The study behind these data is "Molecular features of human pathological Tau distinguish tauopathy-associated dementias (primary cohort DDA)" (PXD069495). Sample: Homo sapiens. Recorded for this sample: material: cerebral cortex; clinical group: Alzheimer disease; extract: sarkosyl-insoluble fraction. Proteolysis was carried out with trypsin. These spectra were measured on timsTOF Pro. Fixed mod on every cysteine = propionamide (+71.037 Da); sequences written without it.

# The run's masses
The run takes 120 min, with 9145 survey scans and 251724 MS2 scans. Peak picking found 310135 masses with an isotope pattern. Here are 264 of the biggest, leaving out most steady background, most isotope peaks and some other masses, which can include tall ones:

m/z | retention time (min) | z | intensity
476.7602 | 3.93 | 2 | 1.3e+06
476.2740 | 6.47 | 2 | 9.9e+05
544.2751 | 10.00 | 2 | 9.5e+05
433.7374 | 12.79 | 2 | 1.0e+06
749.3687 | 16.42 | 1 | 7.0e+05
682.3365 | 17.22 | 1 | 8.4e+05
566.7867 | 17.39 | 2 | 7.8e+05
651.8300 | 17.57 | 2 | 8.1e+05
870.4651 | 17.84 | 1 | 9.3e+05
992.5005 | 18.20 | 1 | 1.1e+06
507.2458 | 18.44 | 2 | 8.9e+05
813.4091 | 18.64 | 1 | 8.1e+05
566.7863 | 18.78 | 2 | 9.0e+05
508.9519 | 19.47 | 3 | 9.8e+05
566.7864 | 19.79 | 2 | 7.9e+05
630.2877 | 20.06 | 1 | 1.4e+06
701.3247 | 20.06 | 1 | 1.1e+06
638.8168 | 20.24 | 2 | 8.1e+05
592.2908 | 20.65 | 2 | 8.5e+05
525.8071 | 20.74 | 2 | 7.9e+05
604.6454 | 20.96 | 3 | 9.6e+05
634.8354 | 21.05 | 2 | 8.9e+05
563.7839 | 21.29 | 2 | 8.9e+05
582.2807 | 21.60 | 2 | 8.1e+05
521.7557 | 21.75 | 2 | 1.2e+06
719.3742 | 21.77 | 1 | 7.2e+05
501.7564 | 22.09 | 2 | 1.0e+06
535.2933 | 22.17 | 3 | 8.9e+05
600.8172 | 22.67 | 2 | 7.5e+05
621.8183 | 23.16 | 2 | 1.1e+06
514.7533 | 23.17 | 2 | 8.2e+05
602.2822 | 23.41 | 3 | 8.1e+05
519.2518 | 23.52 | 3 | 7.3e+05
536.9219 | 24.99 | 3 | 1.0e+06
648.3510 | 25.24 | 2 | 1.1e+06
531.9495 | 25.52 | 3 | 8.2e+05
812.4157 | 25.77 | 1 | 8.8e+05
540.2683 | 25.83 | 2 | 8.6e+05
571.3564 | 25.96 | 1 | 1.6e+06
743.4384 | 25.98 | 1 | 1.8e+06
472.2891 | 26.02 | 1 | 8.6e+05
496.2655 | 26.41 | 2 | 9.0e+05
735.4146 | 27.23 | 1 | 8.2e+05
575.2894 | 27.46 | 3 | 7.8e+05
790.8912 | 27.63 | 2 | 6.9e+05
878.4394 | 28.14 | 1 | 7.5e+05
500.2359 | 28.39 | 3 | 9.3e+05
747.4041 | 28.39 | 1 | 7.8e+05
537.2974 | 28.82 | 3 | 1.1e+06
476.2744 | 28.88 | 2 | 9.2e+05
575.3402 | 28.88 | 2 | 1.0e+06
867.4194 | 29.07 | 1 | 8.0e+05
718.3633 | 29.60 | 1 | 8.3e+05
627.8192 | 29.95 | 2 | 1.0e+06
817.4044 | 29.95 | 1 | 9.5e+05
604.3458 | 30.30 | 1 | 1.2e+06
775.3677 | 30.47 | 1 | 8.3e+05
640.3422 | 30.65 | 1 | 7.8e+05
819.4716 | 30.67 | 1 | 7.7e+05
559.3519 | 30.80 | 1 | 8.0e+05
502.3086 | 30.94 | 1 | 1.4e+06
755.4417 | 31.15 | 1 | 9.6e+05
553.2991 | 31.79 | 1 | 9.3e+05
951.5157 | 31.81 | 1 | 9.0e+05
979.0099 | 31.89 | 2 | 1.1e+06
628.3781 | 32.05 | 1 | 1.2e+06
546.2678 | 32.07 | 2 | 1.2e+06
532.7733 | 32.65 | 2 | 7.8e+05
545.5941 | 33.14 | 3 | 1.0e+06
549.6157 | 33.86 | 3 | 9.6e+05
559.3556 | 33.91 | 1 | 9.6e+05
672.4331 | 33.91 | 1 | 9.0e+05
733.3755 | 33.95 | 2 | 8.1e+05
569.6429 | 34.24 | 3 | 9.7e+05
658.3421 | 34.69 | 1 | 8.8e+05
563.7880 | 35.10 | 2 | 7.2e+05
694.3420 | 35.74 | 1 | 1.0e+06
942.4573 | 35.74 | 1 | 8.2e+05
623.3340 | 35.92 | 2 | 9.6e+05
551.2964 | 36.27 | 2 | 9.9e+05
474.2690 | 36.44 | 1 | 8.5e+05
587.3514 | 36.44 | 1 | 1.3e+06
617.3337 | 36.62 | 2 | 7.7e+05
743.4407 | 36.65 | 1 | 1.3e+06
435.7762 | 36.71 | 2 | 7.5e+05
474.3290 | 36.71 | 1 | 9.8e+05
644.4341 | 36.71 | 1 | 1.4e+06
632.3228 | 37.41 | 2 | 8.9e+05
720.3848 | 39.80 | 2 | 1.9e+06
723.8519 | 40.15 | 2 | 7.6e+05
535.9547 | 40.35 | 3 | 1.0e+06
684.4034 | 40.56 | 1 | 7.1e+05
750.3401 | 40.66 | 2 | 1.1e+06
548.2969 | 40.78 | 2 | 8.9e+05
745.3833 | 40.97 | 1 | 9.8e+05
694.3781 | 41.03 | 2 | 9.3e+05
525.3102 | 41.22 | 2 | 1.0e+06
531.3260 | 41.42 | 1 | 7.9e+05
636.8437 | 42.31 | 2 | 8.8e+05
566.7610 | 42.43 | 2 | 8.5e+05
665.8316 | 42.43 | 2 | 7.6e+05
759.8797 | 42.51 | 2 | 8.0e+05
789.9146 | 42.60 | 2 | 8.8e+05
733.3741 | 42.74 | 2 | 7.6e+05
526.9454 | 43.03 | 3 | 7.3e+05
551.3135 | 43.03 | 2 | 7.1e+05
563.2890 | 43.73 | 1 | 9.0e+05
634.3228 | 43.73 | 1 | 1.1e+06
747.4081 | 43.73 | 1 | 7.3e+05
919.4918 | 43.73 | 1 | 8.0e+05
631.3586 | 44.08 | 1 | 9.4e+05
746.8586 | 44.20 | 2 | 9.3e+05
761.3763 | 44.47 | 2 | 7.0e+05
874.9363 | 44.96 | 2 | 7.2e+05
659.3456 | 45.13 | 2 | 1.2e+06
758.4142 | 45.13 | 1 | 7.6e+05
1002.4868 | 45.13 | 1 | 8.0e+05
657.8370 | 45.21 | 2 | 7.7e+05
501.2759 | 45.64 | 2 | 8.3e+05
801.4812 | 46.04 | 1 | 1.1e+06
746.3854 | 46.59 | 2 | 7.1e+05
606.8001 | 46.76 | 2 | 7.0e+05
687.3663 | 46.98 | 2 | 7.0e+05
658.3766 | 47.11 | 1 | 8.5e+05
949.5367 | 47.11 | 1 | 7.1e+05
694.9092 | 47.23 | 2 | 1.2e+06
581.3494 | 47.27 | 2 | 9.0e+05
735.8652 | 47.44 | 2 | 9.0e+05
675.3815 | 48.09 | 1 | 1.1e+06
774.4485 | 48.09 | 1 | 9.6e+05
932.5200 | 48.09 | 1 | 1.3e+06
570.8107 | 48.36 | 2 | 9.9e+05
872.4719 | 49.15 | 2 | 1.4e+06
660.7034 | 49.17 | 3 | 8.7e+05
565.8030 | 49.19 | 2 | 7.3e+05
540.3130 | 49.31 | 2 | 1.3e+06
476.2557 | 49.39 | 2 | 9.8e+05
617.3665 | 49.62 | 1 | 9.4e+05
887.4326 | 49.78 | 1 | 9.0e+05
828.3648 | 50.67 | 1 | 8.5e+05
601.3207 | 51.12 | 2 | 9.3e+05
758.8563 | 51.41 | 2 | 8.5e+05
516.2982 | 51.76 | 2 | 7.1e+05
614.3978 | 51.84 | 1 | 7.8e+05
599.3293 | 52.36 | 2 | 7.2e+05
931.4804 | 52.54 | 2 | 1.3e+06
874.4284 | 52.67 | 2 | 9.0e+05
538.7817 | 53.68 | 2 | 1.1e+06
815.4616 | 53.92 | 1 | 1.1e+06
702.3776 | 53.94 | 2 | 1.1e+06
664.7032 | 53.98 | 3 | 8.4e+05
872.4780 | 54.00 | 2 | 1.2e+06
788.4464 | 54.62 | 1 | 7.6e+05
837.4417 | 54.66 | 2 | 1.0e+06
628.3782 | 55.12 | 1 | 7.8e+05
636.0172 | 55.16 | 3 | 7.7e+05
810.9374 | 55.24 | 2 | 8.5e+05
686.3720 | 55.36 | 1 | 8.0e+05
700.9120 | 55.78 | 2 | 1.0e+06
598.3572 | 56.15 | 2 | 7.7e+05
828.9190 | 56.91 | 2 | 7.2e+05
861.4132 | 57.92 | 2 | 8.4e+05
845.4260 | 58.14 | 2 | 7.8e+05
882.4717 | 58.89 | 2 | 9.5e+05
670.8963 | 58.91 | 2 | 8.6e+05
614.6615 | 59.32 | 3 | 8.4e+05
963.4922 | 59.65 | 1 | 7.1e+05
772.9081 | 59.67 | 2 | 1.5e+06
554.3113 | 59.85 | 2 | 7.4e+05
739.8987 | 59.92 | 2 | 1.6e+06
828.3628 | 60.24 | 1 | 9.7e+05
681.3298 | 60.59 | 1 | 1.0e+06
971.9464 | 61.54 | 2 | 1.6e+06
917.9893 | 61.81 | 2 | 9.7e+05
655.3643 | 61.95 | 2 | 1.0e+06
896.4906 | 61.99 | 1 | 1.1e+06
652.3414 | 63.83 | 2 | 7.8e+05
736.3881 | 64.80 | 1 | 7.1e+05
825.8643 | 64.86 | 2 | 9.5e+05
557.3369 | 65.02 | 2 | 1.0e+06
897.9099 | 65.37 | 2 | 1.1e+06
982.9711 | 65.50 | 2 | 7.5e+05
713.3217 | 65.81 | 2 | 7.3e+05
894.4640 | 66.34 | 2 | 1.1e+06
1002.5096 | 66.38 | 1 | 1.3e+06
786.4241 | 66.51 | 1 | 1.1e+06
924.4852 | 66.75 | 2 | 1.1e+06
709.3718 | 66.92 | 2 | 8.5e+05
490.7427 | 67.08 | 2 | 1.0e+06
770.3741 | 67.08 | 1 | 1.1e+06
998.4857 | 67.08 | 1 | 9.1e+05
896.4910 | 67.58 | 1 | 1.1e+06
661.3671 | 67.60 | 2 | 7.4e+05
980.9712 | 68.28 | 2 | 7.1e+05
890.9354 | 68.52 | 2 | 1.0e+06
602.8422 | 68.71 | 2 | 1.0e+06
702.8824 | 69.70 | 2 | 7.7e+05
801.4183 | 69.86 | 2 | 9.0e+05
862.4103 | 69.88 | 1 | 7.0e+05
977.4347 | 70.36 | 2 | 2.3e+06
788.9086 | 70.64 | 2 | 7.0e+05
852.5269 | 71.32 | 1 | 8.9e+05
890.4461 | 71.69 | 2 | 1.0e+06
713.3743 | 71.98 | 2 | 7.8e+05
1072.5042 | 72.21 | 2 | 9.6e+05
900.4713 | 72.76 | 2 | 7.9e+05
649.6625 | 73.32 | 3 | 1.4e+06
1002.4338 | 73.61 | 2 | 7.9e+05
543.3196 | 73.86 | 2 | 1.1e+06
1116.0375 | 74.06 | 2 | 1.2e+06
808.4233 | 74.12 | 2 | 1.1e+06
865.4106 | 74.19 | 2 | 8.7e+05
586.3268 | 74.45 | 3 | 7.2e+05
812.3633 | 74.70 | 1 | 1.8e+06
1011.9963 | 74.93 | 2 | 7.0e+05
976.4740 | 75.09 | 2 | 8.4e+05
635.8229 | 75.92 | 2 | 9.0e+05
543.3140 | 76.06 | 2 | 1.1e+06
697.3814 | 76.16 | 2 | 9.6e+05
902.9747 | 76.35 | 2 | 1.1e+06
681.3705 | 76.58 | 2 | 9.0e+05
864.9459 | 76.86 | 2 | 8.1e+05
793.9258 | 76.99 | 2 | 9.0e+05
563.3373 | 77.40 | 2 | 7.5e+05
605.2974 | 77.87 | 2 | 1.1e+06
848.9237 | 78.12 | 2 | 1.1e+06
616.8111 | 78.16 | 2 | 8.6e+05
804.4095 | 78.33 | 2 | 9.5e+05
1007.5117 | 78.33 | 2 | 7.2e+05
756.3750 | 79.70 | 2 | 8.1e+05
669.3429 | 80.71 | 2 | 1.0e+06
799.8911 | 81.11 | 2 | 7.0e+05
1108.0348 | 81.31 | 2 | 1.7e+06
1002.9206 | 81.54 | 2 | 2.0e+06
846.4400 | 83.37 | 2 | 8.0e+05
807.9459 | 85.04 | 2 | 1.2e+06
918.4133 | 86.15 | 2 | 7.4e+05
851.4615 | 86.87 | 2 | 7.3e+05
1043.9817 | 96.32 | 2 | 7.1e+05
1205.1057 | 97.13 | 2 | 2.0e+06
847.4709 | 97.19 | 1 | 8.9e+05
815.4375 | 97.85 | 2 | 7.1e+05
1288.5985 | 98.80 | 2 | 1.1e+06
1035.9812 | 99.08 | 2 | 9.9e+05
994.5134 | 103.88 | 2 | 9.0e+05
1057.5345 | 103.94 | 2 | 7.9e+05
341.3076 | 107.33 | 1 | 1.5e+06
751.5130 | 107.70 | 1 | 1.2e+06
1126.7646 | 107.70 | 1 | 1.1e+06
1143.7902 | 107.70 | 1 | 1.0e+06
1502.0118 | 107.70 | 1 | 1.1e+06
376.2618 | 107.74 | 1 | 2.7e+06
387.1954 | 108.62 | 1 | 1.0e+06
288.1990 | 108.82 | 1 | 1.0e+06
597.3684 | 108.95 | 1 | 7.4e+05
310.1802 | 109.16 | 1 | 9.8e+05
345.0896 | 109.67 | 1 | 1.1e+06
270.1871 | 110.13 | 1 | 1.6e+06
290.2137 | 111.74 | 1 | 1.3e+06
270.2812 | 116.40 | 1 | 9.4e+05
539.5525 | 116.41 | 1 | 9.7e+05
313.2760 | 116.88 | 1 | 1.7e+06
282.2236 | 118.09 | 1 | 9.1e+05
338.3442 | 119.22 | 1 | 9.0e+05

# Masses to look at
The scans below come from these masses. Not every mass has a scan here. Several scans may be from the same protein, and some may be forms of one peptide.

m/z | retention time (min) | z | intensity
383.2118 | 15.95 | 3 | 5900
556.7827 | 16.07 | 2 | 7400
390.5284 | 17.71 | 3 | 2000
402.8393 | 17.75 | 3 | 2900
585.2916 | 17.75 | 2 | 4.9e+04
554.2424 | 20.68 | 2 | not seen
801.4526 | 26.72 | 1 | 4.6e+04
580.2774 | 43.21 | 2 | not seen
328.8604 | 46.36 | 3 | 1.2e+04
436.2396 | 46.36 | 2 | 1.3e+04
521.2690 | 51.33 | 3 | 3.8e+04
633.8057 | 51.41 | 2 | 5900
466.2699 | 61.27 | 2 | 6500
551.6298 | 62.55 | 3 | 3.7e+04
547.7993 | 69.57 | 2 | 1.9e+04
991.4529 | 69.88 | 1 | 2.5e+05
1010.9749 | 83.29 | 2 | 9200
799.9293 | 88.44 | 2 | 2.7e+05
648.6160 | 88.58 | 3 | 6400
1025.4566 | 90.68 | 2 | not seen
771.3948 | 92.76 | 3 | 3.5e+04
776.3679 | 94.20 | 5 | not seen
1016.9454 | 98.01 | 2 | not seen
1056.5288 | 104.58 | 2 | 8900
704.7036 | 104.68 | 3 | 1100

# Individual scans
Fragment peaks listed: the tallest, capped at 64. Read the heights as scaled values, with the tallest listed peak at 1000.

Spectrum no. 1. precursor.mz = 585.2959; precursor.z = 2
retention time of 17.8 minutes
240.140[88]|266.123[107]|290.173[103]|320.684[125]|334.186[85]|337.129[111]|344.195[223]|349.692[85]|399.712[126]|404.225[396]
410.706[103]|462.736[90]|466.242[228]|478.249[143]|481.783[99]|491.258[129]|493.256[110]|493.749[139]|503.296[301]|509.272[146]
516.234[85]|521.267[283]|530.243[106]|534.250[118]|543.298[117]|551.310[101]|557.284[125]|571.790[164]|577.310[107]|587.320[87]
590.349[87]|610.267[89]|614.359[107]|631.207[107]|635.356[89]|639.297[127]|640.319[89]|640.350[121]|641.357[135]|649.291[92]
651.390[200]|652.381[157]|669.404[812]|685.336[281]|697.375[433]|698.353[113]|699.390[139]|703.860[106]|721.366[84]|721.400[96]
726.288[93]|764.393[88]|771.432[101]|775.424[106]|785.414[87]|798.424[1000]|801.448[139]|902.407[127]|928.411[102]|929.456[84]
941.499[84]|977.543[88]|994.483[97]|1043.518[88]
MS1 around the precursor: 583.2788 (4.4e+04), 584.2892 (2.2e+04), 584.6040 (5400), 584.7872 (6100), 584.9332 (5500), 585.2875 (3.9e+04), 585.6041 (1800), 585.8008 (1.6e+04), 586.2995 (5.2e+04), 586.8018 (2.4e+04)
Best hit: GAGWTGHVAGTR
ID confidence: 99%
From: Nicotinate-nucleotide pyrophosphorylase [carboxylating] (QPRT, Q15274)
Interpreted peaks:
- y(6)++, 320.684
- y(8)++, 399.712
- y(4), 404.225
- y(5), 503.296
- y(10)++, 521.267
- b(6), 530.243
- y(6), 640.350
- b(7)-H2O, 649.291
- y(7), 697.375
- y(8), 798.424

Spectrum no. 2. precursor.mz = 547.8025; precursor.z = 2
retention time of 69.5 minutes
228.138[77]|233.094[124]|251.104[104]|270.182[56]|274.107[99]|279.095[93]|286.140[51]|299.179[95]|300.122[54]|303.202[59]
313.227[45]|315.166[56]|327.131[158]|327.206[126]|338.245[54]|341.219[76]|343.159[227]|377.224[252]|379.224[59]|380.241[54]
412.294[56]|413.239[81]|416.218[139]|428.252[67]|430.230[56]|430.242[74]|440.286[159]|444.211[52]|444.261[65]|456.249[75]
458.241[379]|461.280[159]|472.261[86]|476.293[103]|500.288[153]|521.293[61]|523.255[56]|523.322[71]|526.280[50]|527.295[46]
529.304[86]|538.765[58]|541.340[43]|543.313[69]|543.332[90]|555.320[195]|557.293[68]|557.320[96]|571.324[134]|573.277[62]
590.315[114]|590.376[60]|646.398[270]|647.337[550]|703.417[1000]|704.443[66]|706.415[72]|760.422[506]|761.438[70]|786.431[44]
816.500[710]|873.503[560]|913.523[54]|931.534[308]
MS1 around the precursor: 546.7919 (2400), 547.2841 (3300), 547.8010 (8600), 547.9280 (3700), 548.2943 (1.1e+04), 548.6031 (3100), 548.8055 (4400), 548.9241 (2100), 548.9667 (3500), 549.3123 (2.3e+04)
Best hit: YDLGGLVMVK
ID confidence: 99%
From: Nicotinate-nucleotide pyrophosphorylase [carboxylating] (QPRT, Q15274)
Interpreted peaks:
- a(2), 251.104
- int. GLV, 270.182
- b(2), 279.095
- int. DLG, 286.140
- int. GGLV, 327.206
- int. LGGL, 341.219
- y(3), 377.224
- y(4), 476.293
- y(6), 646.398
- y(7), 703.417
- y(8), 816.500
- y(9)-H2O, 913.523
- y(9), 931.534

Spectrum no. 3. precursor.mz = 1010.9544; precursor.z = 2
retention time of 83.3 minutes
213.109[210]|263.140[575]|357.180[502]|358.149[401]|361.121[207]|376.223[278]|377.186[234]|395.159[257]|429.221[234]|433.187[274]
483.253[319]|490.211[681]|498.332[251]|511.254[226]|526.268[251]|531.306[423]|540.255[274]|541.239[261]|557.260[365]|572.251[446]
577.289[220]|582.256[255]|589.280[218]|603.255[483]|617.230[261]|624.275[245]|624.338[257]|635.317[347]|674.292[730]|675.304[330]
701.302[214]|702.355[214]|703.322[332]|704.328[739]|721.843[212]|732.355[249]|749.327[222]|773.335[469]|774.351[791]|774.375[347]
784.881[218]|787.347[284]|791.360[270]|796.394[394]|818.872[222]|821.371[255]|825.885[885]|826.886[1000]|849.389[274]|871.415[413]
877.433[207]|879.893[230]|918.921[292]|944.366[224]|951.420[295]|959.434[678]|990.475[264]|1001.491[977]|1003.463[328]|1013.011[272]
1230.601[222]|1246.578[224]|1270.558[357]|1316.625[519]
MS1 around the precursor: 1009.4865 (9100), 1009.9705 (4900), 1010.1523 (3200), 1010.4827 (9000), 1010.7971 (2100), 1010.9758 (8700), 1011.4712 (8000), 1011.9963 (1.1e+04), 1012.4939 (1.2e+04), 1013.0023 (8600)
Best hit: no reliable match

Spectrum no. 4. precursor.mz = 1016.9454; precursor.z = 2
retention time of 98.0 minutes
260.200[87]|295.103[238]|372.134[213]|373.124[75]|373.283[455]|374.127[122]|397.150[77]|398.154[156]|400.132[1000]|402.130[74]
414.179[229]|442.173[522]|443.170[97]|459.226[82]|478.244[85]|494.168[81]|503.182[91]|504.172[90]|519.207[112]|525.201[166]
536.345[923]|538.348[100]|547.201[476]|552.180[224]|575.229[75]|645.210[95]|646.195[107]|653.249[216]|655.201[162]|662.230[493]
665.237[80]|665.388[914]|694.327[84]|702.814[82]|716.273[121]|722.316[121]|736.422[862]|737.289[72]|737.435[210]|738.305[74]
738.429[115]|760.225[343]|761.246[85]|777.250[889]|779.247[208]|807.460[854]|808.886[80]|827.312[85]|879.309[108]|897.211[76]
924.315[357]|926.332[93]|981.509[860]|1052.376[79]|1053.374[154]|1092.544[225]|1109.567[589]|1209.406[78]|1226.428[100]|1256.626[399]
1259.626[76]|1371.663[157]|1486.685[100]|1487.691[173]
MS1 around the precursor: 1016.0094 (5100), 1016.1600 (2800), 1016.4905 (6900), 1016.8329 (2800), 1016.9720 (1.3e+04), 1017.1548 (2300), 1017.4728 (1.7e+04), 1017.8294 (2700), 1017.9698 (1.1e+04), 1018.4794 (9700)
Best hit: [Gln->pyro-Glu]-QNCFDDFQCAAEYLIK
ID confidence: 99%
From: Prolyl endopeptidase (PREP, P48147)
Interpreted peaks:
- y(2), 260.200
- a(3), 372.134
- y(3), 373.283
- b(3), 400.132
- int. FDDF, 525.201
- y(4), 536.345
- b(4), 547.201
- int. CFDD, 552.180
- b(5), 662.230
- y(5), 665.388
- y(6), 736.422
- b(6)-NH3, 760.225
- b(6), 777.250
- y(7), 807.460
- b(7), 924.315
- y(8), 981.509
- b(8), 1052.376
- y(9)-NH3, 1092.544
- y(9), 1109.567
- b(9)-NH3, 1209.406
- b(9), 1226.428
- y(10), 1256.626
- y(11), 1371.663
- y(12), 1486.685
- y(12) isotope, 1487.691

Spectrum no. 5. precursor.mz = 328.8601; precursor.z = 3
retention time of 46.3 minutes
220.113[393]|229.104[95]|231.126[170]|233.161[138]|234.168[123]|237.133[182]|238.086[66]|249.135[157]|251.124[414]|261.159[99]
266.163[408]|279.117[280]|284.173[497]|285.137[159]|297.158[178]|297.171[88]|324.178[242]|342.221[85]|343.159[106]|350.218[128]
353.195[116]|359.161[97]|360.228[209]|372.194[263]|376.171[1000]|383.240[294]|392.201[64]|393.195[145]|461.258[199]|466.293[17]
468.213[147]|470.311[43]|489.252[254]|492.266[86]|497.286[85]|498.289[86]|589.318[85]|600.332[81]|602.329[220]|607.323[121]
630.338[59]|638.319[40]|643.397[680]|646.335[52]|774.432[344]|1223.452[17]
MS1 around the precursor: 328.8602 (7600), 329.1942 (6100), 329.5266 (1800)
Best hit: IPMFIVHK
ID confidence: 98%
From: Prolyl endopeptidase (PREP, P48147)
Interpreted peaks:
- y(2)-H2O, 266.163
- y(2), 284.173
- b(3)-H2O, 324.178
- int. IVH, 350.218
- int. FIV, 360.228
- int. PMF, 376.171
- y(3), 383.240
- int. MFI, 392.201
- a(4), 461.258
- b(4), 489.252
- int. FIVH, 497.286
- b(5), 602.329
- y(5), 643.397
- y(6), 774.432

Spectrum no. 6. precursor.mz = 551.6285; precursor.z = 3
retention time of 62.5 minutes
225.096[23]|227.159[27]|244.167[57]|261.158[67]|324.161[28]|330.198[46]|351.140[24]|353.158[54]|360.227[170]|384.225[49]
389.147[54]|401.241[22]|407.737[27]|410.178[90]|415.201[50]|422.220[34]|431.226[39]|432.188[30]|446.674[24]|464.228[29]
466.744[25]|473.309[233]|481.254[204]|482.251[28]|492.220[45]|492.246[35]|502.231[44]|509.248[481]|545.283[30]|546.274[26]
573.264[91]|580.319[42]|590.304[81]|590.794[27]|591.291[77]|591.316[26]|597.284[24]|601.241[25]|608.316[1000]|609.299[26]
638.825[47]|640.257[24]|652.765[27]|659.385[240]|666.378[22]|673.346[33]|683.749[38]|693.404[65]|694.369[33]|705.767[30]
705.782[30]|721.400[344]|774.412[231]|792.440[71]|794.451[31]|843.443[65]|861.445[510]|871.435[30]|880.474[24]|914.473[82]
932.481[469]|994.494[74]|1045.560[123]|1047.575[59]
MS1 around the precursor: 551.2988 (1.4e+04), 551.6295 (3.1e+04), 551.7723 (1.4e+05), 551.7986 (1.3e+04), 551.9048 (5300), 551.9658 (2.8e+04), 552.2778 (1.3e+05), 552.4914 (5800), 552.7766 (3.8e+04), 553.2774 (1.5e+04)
Best hit: SHQGVVIASDWLVGGK
ID confidence: 99%
From: WD repeat-containing protein 37 (WDR37, Q9Y2I8)
Interpreted peaks:
- b(2), 225.096
- y(3), 261.158
- y(6)++, 330.198
- b(3), 353.158
- y(4), 360.227
- int. QGVV, 384.225
- int. SDW, 389.147
- b(4), 410.178
- y(8)-H2O++, 422.220
- y(8)++, 431.226
- y(9)++, 466.744
- y(5), 473.309
- a(5), 481.254
- b(5)-NH3, 492.220
- int. SDWL, 502.231
- b(5), 509.248
- a(6), 580.319
- b(6)-H2O, 590.304
- b(11)++, 590.794
- b(6)-NH3, 591.291
- b(6), 608.316
- b(12)-NH3++, 638.825
- y(6), 659.385
- a(7), 693.404
- b(7), 721.400
- y(7), 774.412
- b(8), 792.440
- y(8)-H2O, 843.443
- y(8), 861.445
- y(9)-H2O, 914.473
- y(9), 932.481
- b(10), 994.494
- y(10), 1045.560

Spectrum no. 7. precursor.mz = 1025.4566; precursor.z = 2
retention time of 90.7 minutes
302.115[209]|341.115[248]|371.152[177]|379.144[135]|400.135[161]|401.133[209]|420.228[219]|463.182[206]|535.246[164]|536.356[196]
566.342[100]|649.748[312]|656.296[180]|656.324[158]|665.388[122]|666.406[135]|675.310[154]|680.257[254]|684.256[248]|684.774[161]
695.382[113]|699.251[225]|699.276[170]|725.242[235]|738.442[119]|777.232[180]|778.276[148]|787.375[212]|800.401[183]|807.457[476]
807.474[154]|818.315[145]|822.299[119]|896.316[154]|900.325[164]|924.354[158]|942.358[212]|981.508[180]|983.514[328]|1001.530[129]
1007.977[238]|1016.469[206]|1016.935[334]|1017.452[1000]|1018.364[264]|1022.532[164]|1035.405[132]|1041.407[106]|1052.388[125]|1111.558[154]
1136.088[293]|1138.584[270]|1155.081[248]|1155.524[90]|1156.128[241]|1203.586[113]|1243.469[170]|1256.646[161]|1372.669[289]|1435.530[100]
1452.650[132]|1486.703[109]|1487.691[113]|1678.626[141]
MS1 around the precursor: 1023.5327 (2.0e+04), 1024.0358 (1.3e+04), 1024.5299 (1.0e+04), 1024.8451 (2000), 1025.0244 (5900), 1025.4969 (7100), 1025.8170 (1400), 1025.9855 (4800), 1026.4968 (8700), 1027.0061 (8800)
Against scan 4, the neutral mass is about 17.02 Da heavier. The peaks in common include scan 4's y(4), y(5), y(7), y(8), y(10) and y(12). Shifted by that mass: that scan's b(9) to 1243.469.
Best hit: QNCFDDFQCAAEYLIK
ID confidence: 90%
From: Prolyl endopeptidase (PREP, P48147)
Interpreted peaks:
- b(3)-NH3, 400.135
- y(4), 536.356
- y(5), 665.388
- y(7), 807.457
- y(8), 981.508
- parent-H2O++, 1016.469
- parent-NH3++, 1016.935
- b(8)-NH3, 1052.388
- b(9), 1243.469
- y(10), 1256.646
- y(12), 1486.703

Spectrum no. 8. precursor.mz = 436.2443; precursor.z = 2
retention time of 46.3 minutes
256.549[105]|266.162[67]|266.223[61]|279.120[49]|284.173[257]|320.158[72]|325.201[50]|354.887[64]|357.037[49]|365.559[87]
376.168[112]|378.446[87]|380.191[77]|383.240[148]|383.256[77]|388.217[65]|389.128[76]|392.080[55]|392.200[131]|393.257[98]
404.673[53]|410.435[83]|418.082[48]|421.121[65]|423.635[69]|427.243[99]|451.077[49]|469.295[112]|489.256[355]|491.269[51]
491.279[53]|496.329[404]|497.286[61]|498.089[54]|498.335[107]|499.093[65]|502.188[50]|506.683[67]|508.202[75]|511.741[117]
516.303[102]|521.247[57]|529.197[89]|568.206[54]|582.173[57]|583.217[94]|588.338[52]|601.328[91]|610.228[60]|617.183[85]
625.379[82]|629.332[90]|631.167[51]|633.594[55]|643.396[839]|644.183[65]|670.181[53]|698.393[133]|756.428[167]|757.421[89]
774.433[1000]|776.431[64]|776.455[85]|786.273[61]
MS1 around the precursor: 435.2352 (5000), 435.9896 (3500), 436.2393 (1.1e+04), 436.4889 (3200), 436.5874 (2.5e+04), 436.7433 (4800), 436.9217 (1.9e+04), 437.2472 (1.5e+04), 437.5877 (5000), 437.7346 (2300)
Relative to scan 5, this peptide measures about 113.08 Da lighter. The two peak together, so the shorter may have broken off the longer in the ion source. The peaks in common include scan 5's y(2), y(3), y(5) and y(6). Moved by the same mass: scan 5's b(4) to 376.168 (b(3) here), b(5) to 489.256 (b(4) here).
Best hit: PMFIVHK
ID confidence: 98%
From: Prolyl endopeptidase (PREP, P48147)
Interpreted peaks:
- y(2)-H2O, 266.162
- int. MF, 279.120
- y(2), 284.173
- b(3), 376.168
- y(3), 383.240
- int. MFI, 392.200
- parent-H2O++, 427.243
- b(4), 489.256
- int. MFIV, 491.269
- y(4), 496.329
- int. FIVH, 497.286
- y(5), 643.396
- y(6)-NH3, 757.421
- y(6), 774.433

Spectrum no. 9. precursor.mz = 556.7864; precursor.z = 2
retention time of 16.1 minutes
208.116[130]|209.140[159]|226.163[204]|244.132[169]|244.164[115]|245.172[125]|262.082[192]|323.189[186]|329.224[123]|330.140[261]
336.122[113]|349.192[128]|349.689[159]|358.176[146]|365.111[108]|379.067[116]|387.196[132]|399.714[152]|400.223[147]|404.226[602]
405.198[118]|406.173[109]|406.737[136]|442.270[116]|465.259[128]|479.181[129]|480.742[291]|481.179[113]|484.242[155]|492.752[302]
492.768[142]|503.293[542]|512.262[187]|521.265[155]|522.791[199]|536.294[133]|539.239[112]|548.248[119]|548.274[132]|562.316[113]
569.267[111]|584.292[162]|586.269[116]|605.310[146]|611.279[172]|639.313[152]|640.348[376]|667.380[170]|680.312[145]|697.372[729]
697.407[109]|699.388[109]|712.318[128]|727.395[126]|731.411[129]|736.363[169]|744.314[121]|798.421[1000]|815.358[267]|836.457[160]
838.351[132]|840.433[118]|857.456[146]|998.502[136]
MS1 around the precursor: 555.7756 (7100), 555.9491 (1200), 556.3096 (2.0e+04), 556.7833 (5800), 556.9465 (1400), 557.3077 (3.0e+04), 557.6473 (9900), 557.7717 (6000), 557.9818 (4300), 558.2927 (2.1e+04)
Compared with scan 1, the neutral mass is about 57.02 Da lighter. The peaks in common include that scan's y(4), y(5), y(6), y(7), y(8), y(8)++ and y(10)++.
Best hit: AGWTGHVAGTR
ID confidence: 99%
From: Nicotinate-nucleotide pyrophosphorylase [carboxylating] (QPRT, Q15274)
Interpreted peaks:
- y(7)++, 349.192
- y(4)-NH3, 387.196
- y(8)++, 399.714
- y(4), 404.226
- y(9)-NH3++, 484.242
- y(9)++, 492.752
- y(5), 503.293
- y(10)-H2O++, 512.262
- y(10)++, 521.265
- parent-NH3++, 548.274
- y(6), 640.348
- y(7), 697.372
- y(8), 798.421

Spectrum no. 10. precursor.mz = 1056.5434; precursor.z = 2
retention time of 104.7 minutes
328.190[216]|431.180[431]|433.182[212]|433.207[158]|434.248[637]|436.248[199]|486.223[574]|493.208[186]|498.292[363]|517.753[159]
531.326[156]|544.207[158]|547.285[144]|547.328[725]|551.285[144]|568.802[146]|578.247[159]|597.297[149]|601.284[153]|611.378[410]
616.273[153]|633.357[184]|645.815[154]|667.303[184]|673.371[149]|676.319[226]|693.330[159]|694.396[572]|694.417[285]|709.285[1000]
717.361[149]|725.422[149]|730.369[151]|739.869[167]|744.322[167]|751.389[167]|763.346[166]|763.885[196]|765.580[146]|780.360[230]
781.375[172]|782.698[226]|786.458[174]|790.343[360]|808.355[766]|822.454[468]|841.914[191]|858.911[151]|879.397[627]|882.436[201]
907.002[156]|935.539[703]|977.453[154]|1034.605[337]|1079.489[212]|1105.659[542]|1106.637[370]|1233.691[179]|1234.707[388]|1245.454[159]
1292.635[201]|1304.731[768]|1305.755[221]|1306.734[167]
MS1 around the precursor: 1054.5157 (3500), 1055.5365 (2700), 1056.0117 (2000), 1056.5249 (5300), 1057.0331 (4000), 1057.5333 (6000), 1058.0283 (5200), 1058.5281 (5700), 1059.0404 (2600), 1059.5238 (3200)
Best hit: SEVDMFVAQAVLQFLCLK
ID confidence: 99%
From: Golgi to ER traffic protein 4 homolog (GET4, Q7L5D6)
Interpreted peaks:
- b(4), 431.180
- y(3), 434.248
- int. VDMF, 493.208
- b(5)-H2O, 544.207
- y(4), 547.328
- y(5), 694.396
- b(6), 709.285
- a(7), 780.360
- b(7)-H2O, 790.343
- b(7), 808.355
- y(6), 822.454
- b(8), 879.397
- y(7), 935.539
- y(8), 1034.605
- y(9), 1105.659
- y(10), 1233.691
- y(11), 1304.731

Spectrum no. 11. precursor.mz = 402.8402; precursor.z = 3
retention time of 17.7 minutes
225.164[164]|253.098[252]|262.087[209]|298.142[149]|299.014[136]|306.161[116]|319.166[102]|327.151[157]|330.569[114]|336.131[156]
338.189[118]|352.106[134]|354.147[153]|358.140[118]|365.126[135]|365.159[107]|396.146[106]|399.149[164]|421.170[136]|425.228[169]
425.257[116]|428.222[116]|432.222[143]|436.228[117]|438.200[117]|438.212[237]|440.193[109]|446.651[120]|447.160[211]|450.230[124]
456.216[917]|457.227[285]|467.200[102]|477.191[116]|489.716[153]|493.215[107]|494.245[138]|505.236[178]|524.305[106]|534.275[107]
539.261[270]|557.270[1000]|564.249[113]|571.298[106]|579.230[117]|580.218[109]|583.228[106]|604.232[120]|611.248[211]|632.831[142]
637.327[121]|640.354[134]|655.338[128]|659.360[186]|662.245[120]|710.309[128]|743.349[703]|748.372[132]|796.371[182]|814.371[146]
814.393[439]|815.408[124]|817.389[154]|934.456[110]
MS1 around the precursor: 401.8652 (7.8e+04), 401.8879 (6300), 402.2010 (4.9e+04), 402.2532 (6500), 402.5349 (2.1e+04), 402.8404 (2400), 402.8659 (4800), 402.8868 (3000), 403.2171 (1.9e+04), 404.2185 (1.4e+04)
Best hit: SCMAWTHDGK
ID confidence: 99%
From: Prolyl endopeptidase (PREP, P48147)
Interpreted peaks:
- b(2), 262.087
- y(3), 319.166
- a(3), 365.126
- y(4)-H2O, 438.212
- y(4), 456.216
- y(5)-H2O, 539.261
- y(5), 557.270
- y(6), 743.349
- y(7)-H2O, 796.371
- y(7), 814.393

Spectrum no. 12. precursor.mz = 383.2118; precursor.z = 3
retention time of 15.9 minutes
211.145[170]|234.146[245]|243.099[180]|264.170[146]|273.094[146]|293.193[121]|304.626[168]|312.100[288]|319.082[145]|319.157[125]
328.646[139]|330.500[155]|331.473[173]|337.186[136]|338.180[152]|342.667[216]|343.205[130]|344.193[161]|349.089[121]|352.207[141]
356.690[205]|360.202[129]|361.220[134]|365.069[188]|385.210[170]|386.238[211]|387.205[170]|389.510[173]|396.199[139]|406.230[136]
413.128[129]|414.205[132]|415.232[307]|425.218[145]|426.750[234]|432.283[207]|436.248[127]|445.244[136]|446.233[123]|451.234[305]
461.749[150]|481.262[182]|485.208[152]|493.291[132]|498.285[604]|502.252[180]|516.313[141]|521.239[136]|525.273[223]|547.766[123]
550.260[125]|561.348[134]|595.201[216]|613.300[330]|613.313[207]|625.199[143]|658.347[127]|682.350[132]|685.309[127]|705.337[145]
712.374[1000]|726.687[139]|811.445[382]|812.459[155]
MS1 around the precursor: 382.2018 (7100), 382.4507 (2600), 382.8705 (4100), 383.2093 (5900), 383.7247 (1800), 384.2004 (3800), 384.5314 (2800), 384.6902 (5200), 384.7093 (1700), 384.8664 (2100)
Best hit: [Gln->pyro-Glu]-QKPVVDHSVR
ID confidence: 98%
From: Mast/stem cell growth factor receptor Kit (KIT, P10721)
Interpreted peaks:
- b(3), 337.186
- y(3)-H2O, 343.205
- y(3)-NH3, 344.193
- y(6)++, 356.690
- y(3), 361.220
- b(7)-H2O++, 385.210
- y(7)++, 406.230
- b(4), 436.248
- y(8)-NH3++, 446.233
- y(4), 498.285
- y(5), 613.300
- y(6), 712.374
- y(7), 811.445

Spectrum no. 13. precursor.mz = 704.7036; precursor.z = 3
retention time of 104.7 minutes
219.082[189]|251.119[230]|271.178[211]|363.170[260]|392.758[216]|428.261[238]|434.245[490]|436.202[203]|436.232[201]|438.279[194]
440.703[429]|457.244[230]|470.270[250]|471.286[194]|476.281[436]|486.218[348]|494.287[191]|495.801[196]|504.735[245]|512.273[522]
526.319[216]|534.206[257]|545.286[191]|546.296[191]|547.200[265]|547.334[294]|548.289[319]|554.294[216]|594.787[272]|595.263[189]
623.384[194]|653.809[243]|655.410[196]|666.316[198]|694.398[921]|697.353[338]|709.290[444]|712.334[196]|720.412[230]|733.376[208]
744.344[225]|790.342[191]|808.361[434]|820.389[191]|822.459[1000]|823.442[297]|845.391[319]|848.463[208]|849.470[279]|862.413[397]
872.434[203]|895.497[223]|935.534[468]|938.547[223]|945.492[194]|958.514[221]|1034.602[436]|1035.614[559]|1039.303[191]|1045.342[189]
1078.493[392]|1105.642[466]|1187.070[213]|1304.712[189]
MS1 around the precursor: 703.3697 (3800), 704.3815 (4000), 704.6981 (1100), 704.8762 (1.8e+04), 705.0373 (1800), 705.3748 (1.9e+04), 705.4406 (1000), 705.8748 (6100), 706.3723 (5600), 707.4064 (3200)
Same neutral mass as scan 10, at another charge and at about the same time. Recurring here: scan 10's b(7), y(3), y(4), y(5), y(6), y(7), y(8) and y(9).
Best hit: SEVDMFVAQAVLQFLCLK
ID confidence: 99%
From: Golgi to ER traffic protein 4 homolog (GET4, Q7L5D6)
Interpreted peaks:
- y(3), 434.245
- y(4), 547.334
- int. FLCL, 548.289
- y(5), 694.398
- b(6), 709.290
- b(7)-H2O, 790.342
- b(7), 808.361
- y(6), 822.459
- y(7), 935.534
- y(8), 1034.602
- y(8) isotope, 1035.614
- b(10), 1078.493
- y(9), 1105.642

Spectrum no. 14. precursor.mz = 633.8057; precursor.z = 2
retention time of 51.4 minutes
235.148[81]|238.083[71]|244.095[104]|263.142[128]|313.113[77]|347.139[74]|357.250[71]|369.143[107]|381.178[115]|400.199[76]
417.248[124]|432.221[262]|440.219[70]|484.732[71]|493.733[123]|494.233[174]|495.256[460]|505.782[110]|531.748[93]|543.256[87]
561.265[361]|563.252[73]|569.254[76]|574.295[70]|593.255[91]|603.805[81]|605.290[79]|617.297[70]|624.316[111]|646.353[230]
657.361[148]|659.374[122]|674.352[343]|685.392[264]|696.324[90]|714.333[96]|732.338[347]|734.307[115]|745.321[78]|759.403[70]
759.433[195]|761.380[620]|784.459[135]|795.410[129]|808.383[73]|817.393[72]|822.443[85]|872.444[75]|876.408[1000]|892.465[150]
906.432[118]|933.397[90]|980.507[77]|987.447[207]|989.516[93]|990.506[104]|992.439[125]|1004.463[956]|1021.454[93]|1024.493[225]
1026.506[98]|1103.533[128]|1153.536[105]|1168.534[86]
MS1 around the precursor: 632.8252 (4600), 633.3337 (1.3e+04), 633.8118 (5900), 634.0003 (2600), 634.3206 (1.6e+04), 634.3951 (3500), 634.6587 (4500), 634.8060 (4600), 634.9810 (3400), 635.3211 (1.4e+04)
Best hit: YVQDSLEGEAR
ID confidence: 99%
From: Prolyl endopeptidase (PREP, P48147)
Interpreted peaks:
- a(2), 235.148
- int. QD, 244.095
- b(2), 263.142
- y(4), 432.221
- y(9)-H2O++, 493.733
- y(5)-H2O, 543.256
- y(5), 561.265
- b(5), 593.255
- y(6), 674.352
- y(7), 761.380
- y(8), 876.408
- y(9)-NH3, 987.447
- y(9), 1004.463
- b(9), 1021.454
- y(10), 1103.533

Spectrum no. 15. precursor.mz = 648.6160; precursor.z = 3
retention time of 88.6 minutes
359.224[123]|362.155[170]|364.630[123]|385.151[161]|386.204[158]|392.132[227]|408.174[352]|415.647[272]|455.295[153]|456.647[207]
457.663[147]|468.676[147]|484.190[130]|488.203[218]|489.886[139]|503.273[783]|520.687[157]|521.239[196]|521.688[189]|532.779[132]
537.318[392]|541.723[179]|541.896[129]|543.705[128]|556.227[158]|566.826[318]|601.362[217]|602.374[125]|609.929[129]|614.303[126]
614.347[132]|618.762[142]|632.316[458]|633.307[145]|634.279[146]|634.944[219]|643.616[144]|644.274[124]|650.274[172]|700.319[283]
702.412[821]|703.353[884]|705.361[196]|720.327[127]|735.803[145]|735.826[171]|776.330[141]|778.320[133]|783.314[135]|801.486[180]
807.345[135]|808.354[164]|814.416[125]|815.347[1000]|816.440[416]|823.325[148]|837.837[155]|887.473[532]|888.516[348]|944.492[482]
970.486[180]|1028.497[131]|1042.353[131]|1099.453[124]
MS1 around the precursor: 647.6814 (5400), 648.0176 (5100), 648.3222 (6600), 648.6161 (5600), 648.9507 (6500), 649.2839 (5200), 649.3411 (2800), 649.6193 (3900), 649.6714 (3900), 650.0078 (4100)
Best hit: unassigned

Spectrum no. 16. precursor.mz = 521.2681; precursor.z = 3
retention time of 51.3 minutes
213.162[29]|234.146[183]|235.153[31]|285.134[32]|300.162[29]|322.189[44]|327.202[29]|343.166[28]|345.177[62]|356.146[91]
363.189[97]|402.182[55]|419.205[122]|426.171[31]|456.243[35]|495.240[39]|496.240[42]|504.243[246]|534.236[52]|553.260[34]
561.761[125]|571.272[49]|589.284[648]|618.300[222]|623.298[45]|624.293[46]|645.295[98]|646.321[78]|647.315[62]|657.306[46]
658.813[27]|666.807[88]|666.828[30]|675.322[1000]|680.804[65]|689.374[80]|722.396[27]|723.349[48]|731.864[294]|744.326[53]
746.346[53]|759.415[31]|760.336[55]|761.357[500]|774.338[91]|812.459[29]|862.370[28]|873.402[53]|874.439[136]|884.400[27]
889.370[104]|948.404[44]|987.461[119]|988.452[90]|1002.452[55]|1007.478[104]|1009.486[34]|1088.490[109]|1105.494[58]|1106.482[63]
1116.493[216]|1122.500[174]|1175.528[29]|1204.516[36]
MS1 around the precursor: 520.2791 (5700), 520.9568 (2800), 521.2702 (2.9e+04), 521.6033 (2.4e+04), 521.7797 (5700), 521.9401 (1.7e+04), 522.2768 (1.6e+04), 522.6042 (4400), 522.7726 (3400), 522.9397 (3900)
Best hit: VINIDFRDPEESK
ID confidence: 99%
From: Prolyl endopeptidase (PREP, P48147)
Interpreted peaks:
- b(2), 213.162
- y(2), 234.146
- b(3), 327.202
- y(3)-H2O, 345.177
- int. PEE, 356.146
- y(3), 363.189
- int. DFR, 419.205
- int. INID, 456.243
- y(8)-H2O++, 495.240
- y(8)++, 504.243
- int. DFRD, 534.236
- y(9)++, 561.761
- y(5)-H2O, 571.272
- y(5), 589.284
- y(10)++, 618.300
- y(11)-NH3++, 666.807
- y(11)++, 675.322
- y(12)-NH3++, 723.349
- y(12)++, 731.864
- y(8), 1007.478
- y(9)-NH3, 1105.494
- y(9), 1122.500

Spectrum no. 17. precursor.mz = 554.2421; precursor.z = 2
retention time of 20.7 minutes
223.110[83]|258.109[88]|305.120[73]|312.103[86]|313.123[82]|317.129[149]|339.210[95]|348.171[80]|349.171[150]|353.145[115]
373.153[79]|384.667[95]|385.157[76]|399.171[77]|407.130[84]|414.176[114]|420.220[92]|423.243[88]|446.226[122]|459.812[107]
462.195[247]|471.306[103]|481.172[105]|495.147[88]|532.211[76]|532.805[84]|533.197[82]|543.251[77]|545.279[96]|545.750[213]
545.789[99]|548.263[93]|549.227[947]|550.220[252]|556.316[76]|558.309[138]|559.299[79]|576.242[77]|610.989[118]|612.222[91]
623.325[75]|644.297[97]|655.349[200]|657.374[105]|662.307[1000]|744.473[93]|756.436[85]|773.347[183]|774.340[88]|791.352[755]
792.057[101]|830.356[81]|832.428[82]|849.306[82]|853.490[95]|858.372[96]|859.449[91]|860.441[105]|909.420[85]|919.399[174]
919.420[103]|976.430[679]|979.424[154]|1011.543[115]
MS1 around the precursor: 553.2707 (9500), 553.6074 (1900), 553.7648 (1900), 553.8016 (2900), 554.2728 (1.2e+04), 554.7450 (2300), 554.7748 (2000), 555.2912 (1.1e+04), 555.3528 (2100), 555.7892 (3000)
Best hit: MGGAELSDDGR
ID confidence: 99%
From: Prolyl endopeptidase (PREP, P48147)
Interpreted peaks:
- int. GAE, 258.109
- b(4), 317.129
- y(4), 462.195
- y(5), 549.227
- y(6)-H2O, 644.297
- y(6), 662.307
- y(7)-H2O, 773.347
- y(7)-NH3, 774.340
- y(7), 791.352
- y(9), 919.420
- y(10), 976.430

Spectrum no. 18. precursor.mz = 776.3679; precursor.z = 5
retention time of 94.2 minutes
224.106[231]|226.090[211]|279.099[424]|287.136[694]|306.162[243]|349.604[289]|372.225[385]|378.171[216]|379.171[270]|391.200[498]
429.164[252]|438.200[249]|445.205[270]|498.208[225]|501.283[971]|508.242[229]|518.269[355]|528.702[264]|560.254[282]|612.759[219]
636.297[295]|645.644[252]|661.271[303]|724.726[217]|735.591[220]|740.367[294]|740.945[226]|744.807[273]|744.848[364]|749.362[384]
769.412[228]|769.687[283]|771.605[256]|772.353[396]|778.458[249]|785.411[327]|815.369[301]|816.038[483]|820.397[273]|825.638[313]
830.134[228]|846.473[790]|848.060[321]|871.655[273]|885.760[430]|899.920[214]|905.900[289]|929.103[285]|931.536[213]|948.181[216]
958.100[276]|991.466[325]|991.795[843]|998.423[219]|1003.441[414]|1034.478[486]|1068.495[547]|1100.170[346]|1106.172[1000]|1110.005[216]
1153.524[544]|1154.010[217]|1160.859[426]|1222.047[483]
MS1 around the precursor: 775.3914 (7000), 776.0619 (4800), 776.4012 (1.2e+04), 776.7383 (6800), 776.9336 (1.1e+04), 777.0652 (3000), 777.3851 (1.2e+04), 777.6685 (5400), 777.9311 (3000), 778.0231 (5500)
Best hit: TANLYDVETSELVHSLTGHDQELTHCCTHPTQR
ID confidence: 90%
From: WD repeat-containing protein 37 (WDR37, Q9Y2I8)
Interpreted peaks:
- b(3), 287.136
- int. NLY, 391.200
- y(4), 501.283
- b(6)-NH3, 661.271
- y(21)+++, 848.060
- y(22)+++, 885.760
- y(14)++, 905.900
- y(25)+++, 991.466
- y(25)+++ isotope, 991.795
- y(26)+++, 1034.478
- y(18)++, 1110.005
- y(19)++, 1153.524
- y(20)++, 1222.047

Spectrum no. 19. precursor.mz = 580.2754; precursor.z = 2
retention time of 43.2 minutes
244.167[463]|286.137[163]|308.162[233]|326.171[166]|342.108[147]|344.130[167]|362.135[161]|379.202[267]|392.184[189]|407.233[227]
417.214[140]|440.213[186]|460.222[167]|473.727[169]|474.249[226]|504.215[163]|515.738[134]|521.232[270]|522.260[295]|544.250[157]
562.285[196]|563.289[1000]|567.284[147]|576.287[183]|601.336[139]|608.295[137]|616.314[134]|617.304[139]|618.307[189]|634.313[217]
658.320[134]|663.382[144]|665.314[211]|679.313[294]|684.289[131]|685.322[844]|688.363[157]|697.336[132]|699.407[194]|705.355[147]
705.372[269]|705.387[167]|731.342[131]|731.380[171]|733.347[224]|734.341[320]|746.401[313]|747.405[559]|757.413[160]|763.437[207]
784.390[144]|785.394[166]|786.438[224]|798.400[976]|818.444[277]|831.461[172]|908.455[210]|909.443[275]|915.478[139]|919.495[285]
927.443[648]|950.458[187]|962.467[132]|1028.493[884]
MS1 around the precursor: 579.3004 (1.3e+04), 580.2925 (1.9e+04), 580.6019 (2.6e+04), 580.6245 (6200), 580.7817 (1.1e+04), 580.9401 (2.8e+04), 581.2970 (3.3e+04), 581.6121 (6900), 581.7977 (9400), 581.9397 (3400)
Best hit: MTELYDYPK
ID confidence: 99%
From: Prolyl endopeptidase (PREP, P48147)
Interpreted peaks:
- y(2), 244.167
- b(3)-H2O, 344.130
- b(3), 362.135
- int. LYD, 392.184
- y(3), 407.233
- y(4), 522.260
- y(5), 685.322
- y(6), 798.400
- y(7)-H2O, 909.443
- y(7), 927.443
- y(8), 1028.493

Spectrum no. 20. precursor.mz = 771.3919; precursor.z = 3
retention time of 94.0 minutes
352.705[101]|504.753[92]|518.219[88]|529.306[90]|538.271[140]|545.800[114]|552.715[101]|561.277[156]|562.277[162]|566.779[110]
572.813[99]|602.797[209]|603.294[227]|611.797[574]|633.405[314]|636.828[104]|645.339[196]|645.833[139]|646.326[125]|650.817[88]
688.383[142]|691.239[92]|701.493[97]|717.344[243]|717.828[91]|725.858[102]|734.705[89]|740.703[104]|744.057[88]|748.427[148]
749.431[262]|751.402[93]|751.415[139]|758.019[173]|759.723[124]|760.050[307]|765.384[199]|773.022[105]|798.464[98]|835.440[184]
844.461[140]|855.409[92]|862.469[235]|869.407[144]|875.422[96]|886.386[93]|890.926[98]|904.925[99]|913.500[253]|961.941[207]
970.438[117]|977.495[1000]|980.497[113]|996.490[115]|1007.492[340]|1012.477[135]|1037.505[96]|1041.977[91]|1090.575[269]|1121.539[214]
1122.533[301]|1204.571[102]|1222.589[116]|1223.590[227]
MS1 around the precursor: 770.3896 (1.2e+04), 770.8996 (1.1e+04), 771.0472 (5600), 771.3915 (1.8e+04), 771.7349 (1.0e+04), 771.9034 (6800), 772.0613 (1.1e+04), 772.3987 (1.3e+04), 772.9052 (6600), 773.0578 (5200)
Best hit: no reliable match

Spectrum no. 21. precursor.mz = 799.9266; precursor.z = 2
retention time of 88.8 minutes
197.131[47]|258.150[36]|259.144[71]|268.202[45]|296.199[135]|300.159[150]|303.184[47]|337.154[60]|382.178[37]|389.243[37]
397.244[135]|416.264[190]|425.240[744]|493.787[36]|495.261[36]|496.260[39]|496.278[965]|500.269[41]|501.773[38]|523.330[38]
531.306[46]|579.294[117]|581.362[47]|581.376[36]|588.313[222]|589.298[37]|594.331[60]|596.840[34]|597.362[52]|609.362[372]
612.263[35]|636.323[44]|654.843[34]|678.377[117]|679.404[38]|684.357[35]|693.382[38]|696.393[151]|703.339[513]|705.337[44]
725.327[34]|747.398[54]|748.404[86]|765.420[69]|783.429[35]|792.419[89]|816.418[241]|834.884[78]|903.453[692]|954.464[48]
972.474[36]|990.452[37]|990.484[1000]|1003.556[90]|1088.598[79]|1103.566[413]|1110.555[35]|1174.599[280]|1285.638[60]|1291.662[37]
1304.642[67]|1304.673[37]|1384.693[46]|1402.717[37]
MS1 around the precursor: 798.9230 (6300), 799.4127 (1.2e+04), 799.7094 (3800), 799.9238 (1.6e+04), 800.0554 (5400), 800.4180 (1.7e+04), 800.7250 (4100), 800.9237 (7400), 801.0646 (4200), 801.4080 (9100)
Best hit: unknown

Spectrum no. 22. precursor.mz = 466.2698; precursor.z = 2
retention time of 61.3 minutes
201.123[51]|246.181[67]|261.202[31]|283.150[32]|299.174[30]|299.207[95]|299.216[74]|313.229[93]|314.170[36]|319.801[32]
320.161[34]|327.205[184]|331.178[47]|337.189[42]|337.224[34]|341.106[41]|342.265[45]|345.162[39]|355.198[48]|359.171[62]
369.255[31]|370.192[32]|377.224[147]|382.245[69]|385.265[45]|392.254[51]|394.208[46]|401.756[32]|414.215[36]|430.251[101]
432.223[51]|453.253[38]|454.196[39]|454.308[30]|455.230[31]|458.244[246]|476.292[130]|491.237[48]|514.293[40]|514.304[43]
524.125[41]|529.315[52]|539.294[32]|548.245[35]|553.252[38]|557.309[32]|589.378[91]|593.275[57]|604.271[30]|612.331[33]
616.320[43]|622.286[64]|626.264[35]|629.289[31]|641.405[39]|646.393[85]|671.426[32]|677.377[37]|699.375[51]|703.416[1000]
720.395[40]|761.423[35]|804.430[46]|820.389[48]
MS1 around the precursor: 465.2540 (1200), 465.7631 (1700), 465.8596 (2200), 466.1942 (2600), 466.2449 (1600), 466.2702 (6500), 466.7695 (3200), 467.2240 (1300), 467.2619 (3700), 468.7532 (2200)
Against scan 2, this peptide measures about 163.07 Da lighter. Shared peaks include scan 2's y(3), y(4), y(6) and y(7).
Best hit: DLGGLVMVK
ID confidence: 99%
From: Nicotinate-nucleotide pyrophosphorylase [carboxylating] (QPRT, Q15274)
Interpreted peaks:
- a(2), 201.123
- y(2), 246.181
- int. GGLV, 327.205
- y(3), 377.224
- y(4), 476.292
- y(5), 589.378
- y(6), 646.393
- y(7), 703.416

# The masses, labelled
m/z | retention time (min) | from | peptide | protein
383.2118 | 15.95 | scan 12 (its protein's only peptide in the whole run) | [Gln->pyro-Glu]-QKPVVDHSVR | KIT (rests on one peptide)
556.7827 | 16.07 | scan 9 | AGWTGHVAGTR | QPRT
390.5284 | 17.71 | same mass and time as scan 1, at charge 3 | GAGWTGHVAGTR | QPRT
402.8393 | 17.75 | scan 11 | SCMAWTHDGK | PREP
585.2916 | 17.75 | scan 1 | GAGWTGHVAGTR | QPRT
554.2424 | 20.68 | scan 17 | MGGAELSDDGR | PREP
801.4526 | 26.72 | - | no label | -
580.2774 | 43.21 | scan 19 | MTELYDYPK | PREP
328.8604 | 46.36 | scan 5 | IPMFIVHK | PREP
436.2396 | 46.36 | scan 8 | PMFIVHK | PREP
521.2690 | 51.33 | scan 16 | VINIDFRDPEESK | PREP
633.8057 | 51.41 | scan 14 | YVQDSLEGEAR | PREP
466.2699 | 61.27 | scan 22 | DLGGLVMVK | QPRT
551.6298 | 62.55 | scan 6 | SHQGVVIASDWLVGGK | WDR37
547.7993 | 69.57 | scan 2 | YDLGGLVMVK | QPRT
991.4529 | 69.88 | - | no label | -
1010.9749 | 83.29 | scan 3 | no label | -
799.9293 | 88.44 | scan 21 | no label | -
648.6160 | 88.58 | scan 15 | no label | -
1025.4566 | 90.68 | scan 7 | QNCFDDFQCAAEYLIK | PREP
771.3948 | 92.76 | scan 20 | no label | -
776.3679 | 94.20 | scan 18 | TANLYDVETSELVHSLTGHDQELTHCCTHPTQR | WDR37
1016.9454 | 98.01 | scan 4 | [Gln->pyro-Glu]-QNCFDDFQCAAEYLIK | PREP
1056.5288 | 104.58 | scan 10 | SEVDMFVAQAVLQFLCLK | GET4
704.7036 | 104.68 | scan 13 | SEVDMFVAQAVLQFLCLK | GET4

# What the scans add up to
- Scans 1, 2, 9 and 22: 4 peptides of Nicotinate-nucleotide pyrophosphorylase [carboxylating] (QPRT, Q15274). These scans cover residues 127-138 and 162-171 of its 297 residues.
- Scans 4, 5, 7, 8, 11, 14, 16, 17 and 19: 8 peptides of Prolyl endopeptidase (PREP, P48147). These scans cover residues 67-75, 101-111, 174-183, 235-245, 313-325, 450-457 and 524-539 of its 710 residues.
- Scans 6 and 18: 2 peptides of WD repeat-containing protein 37 (WDR37, Q9Y2I8). These scans cover residues 279-294 and 304-336 of its 494 residues.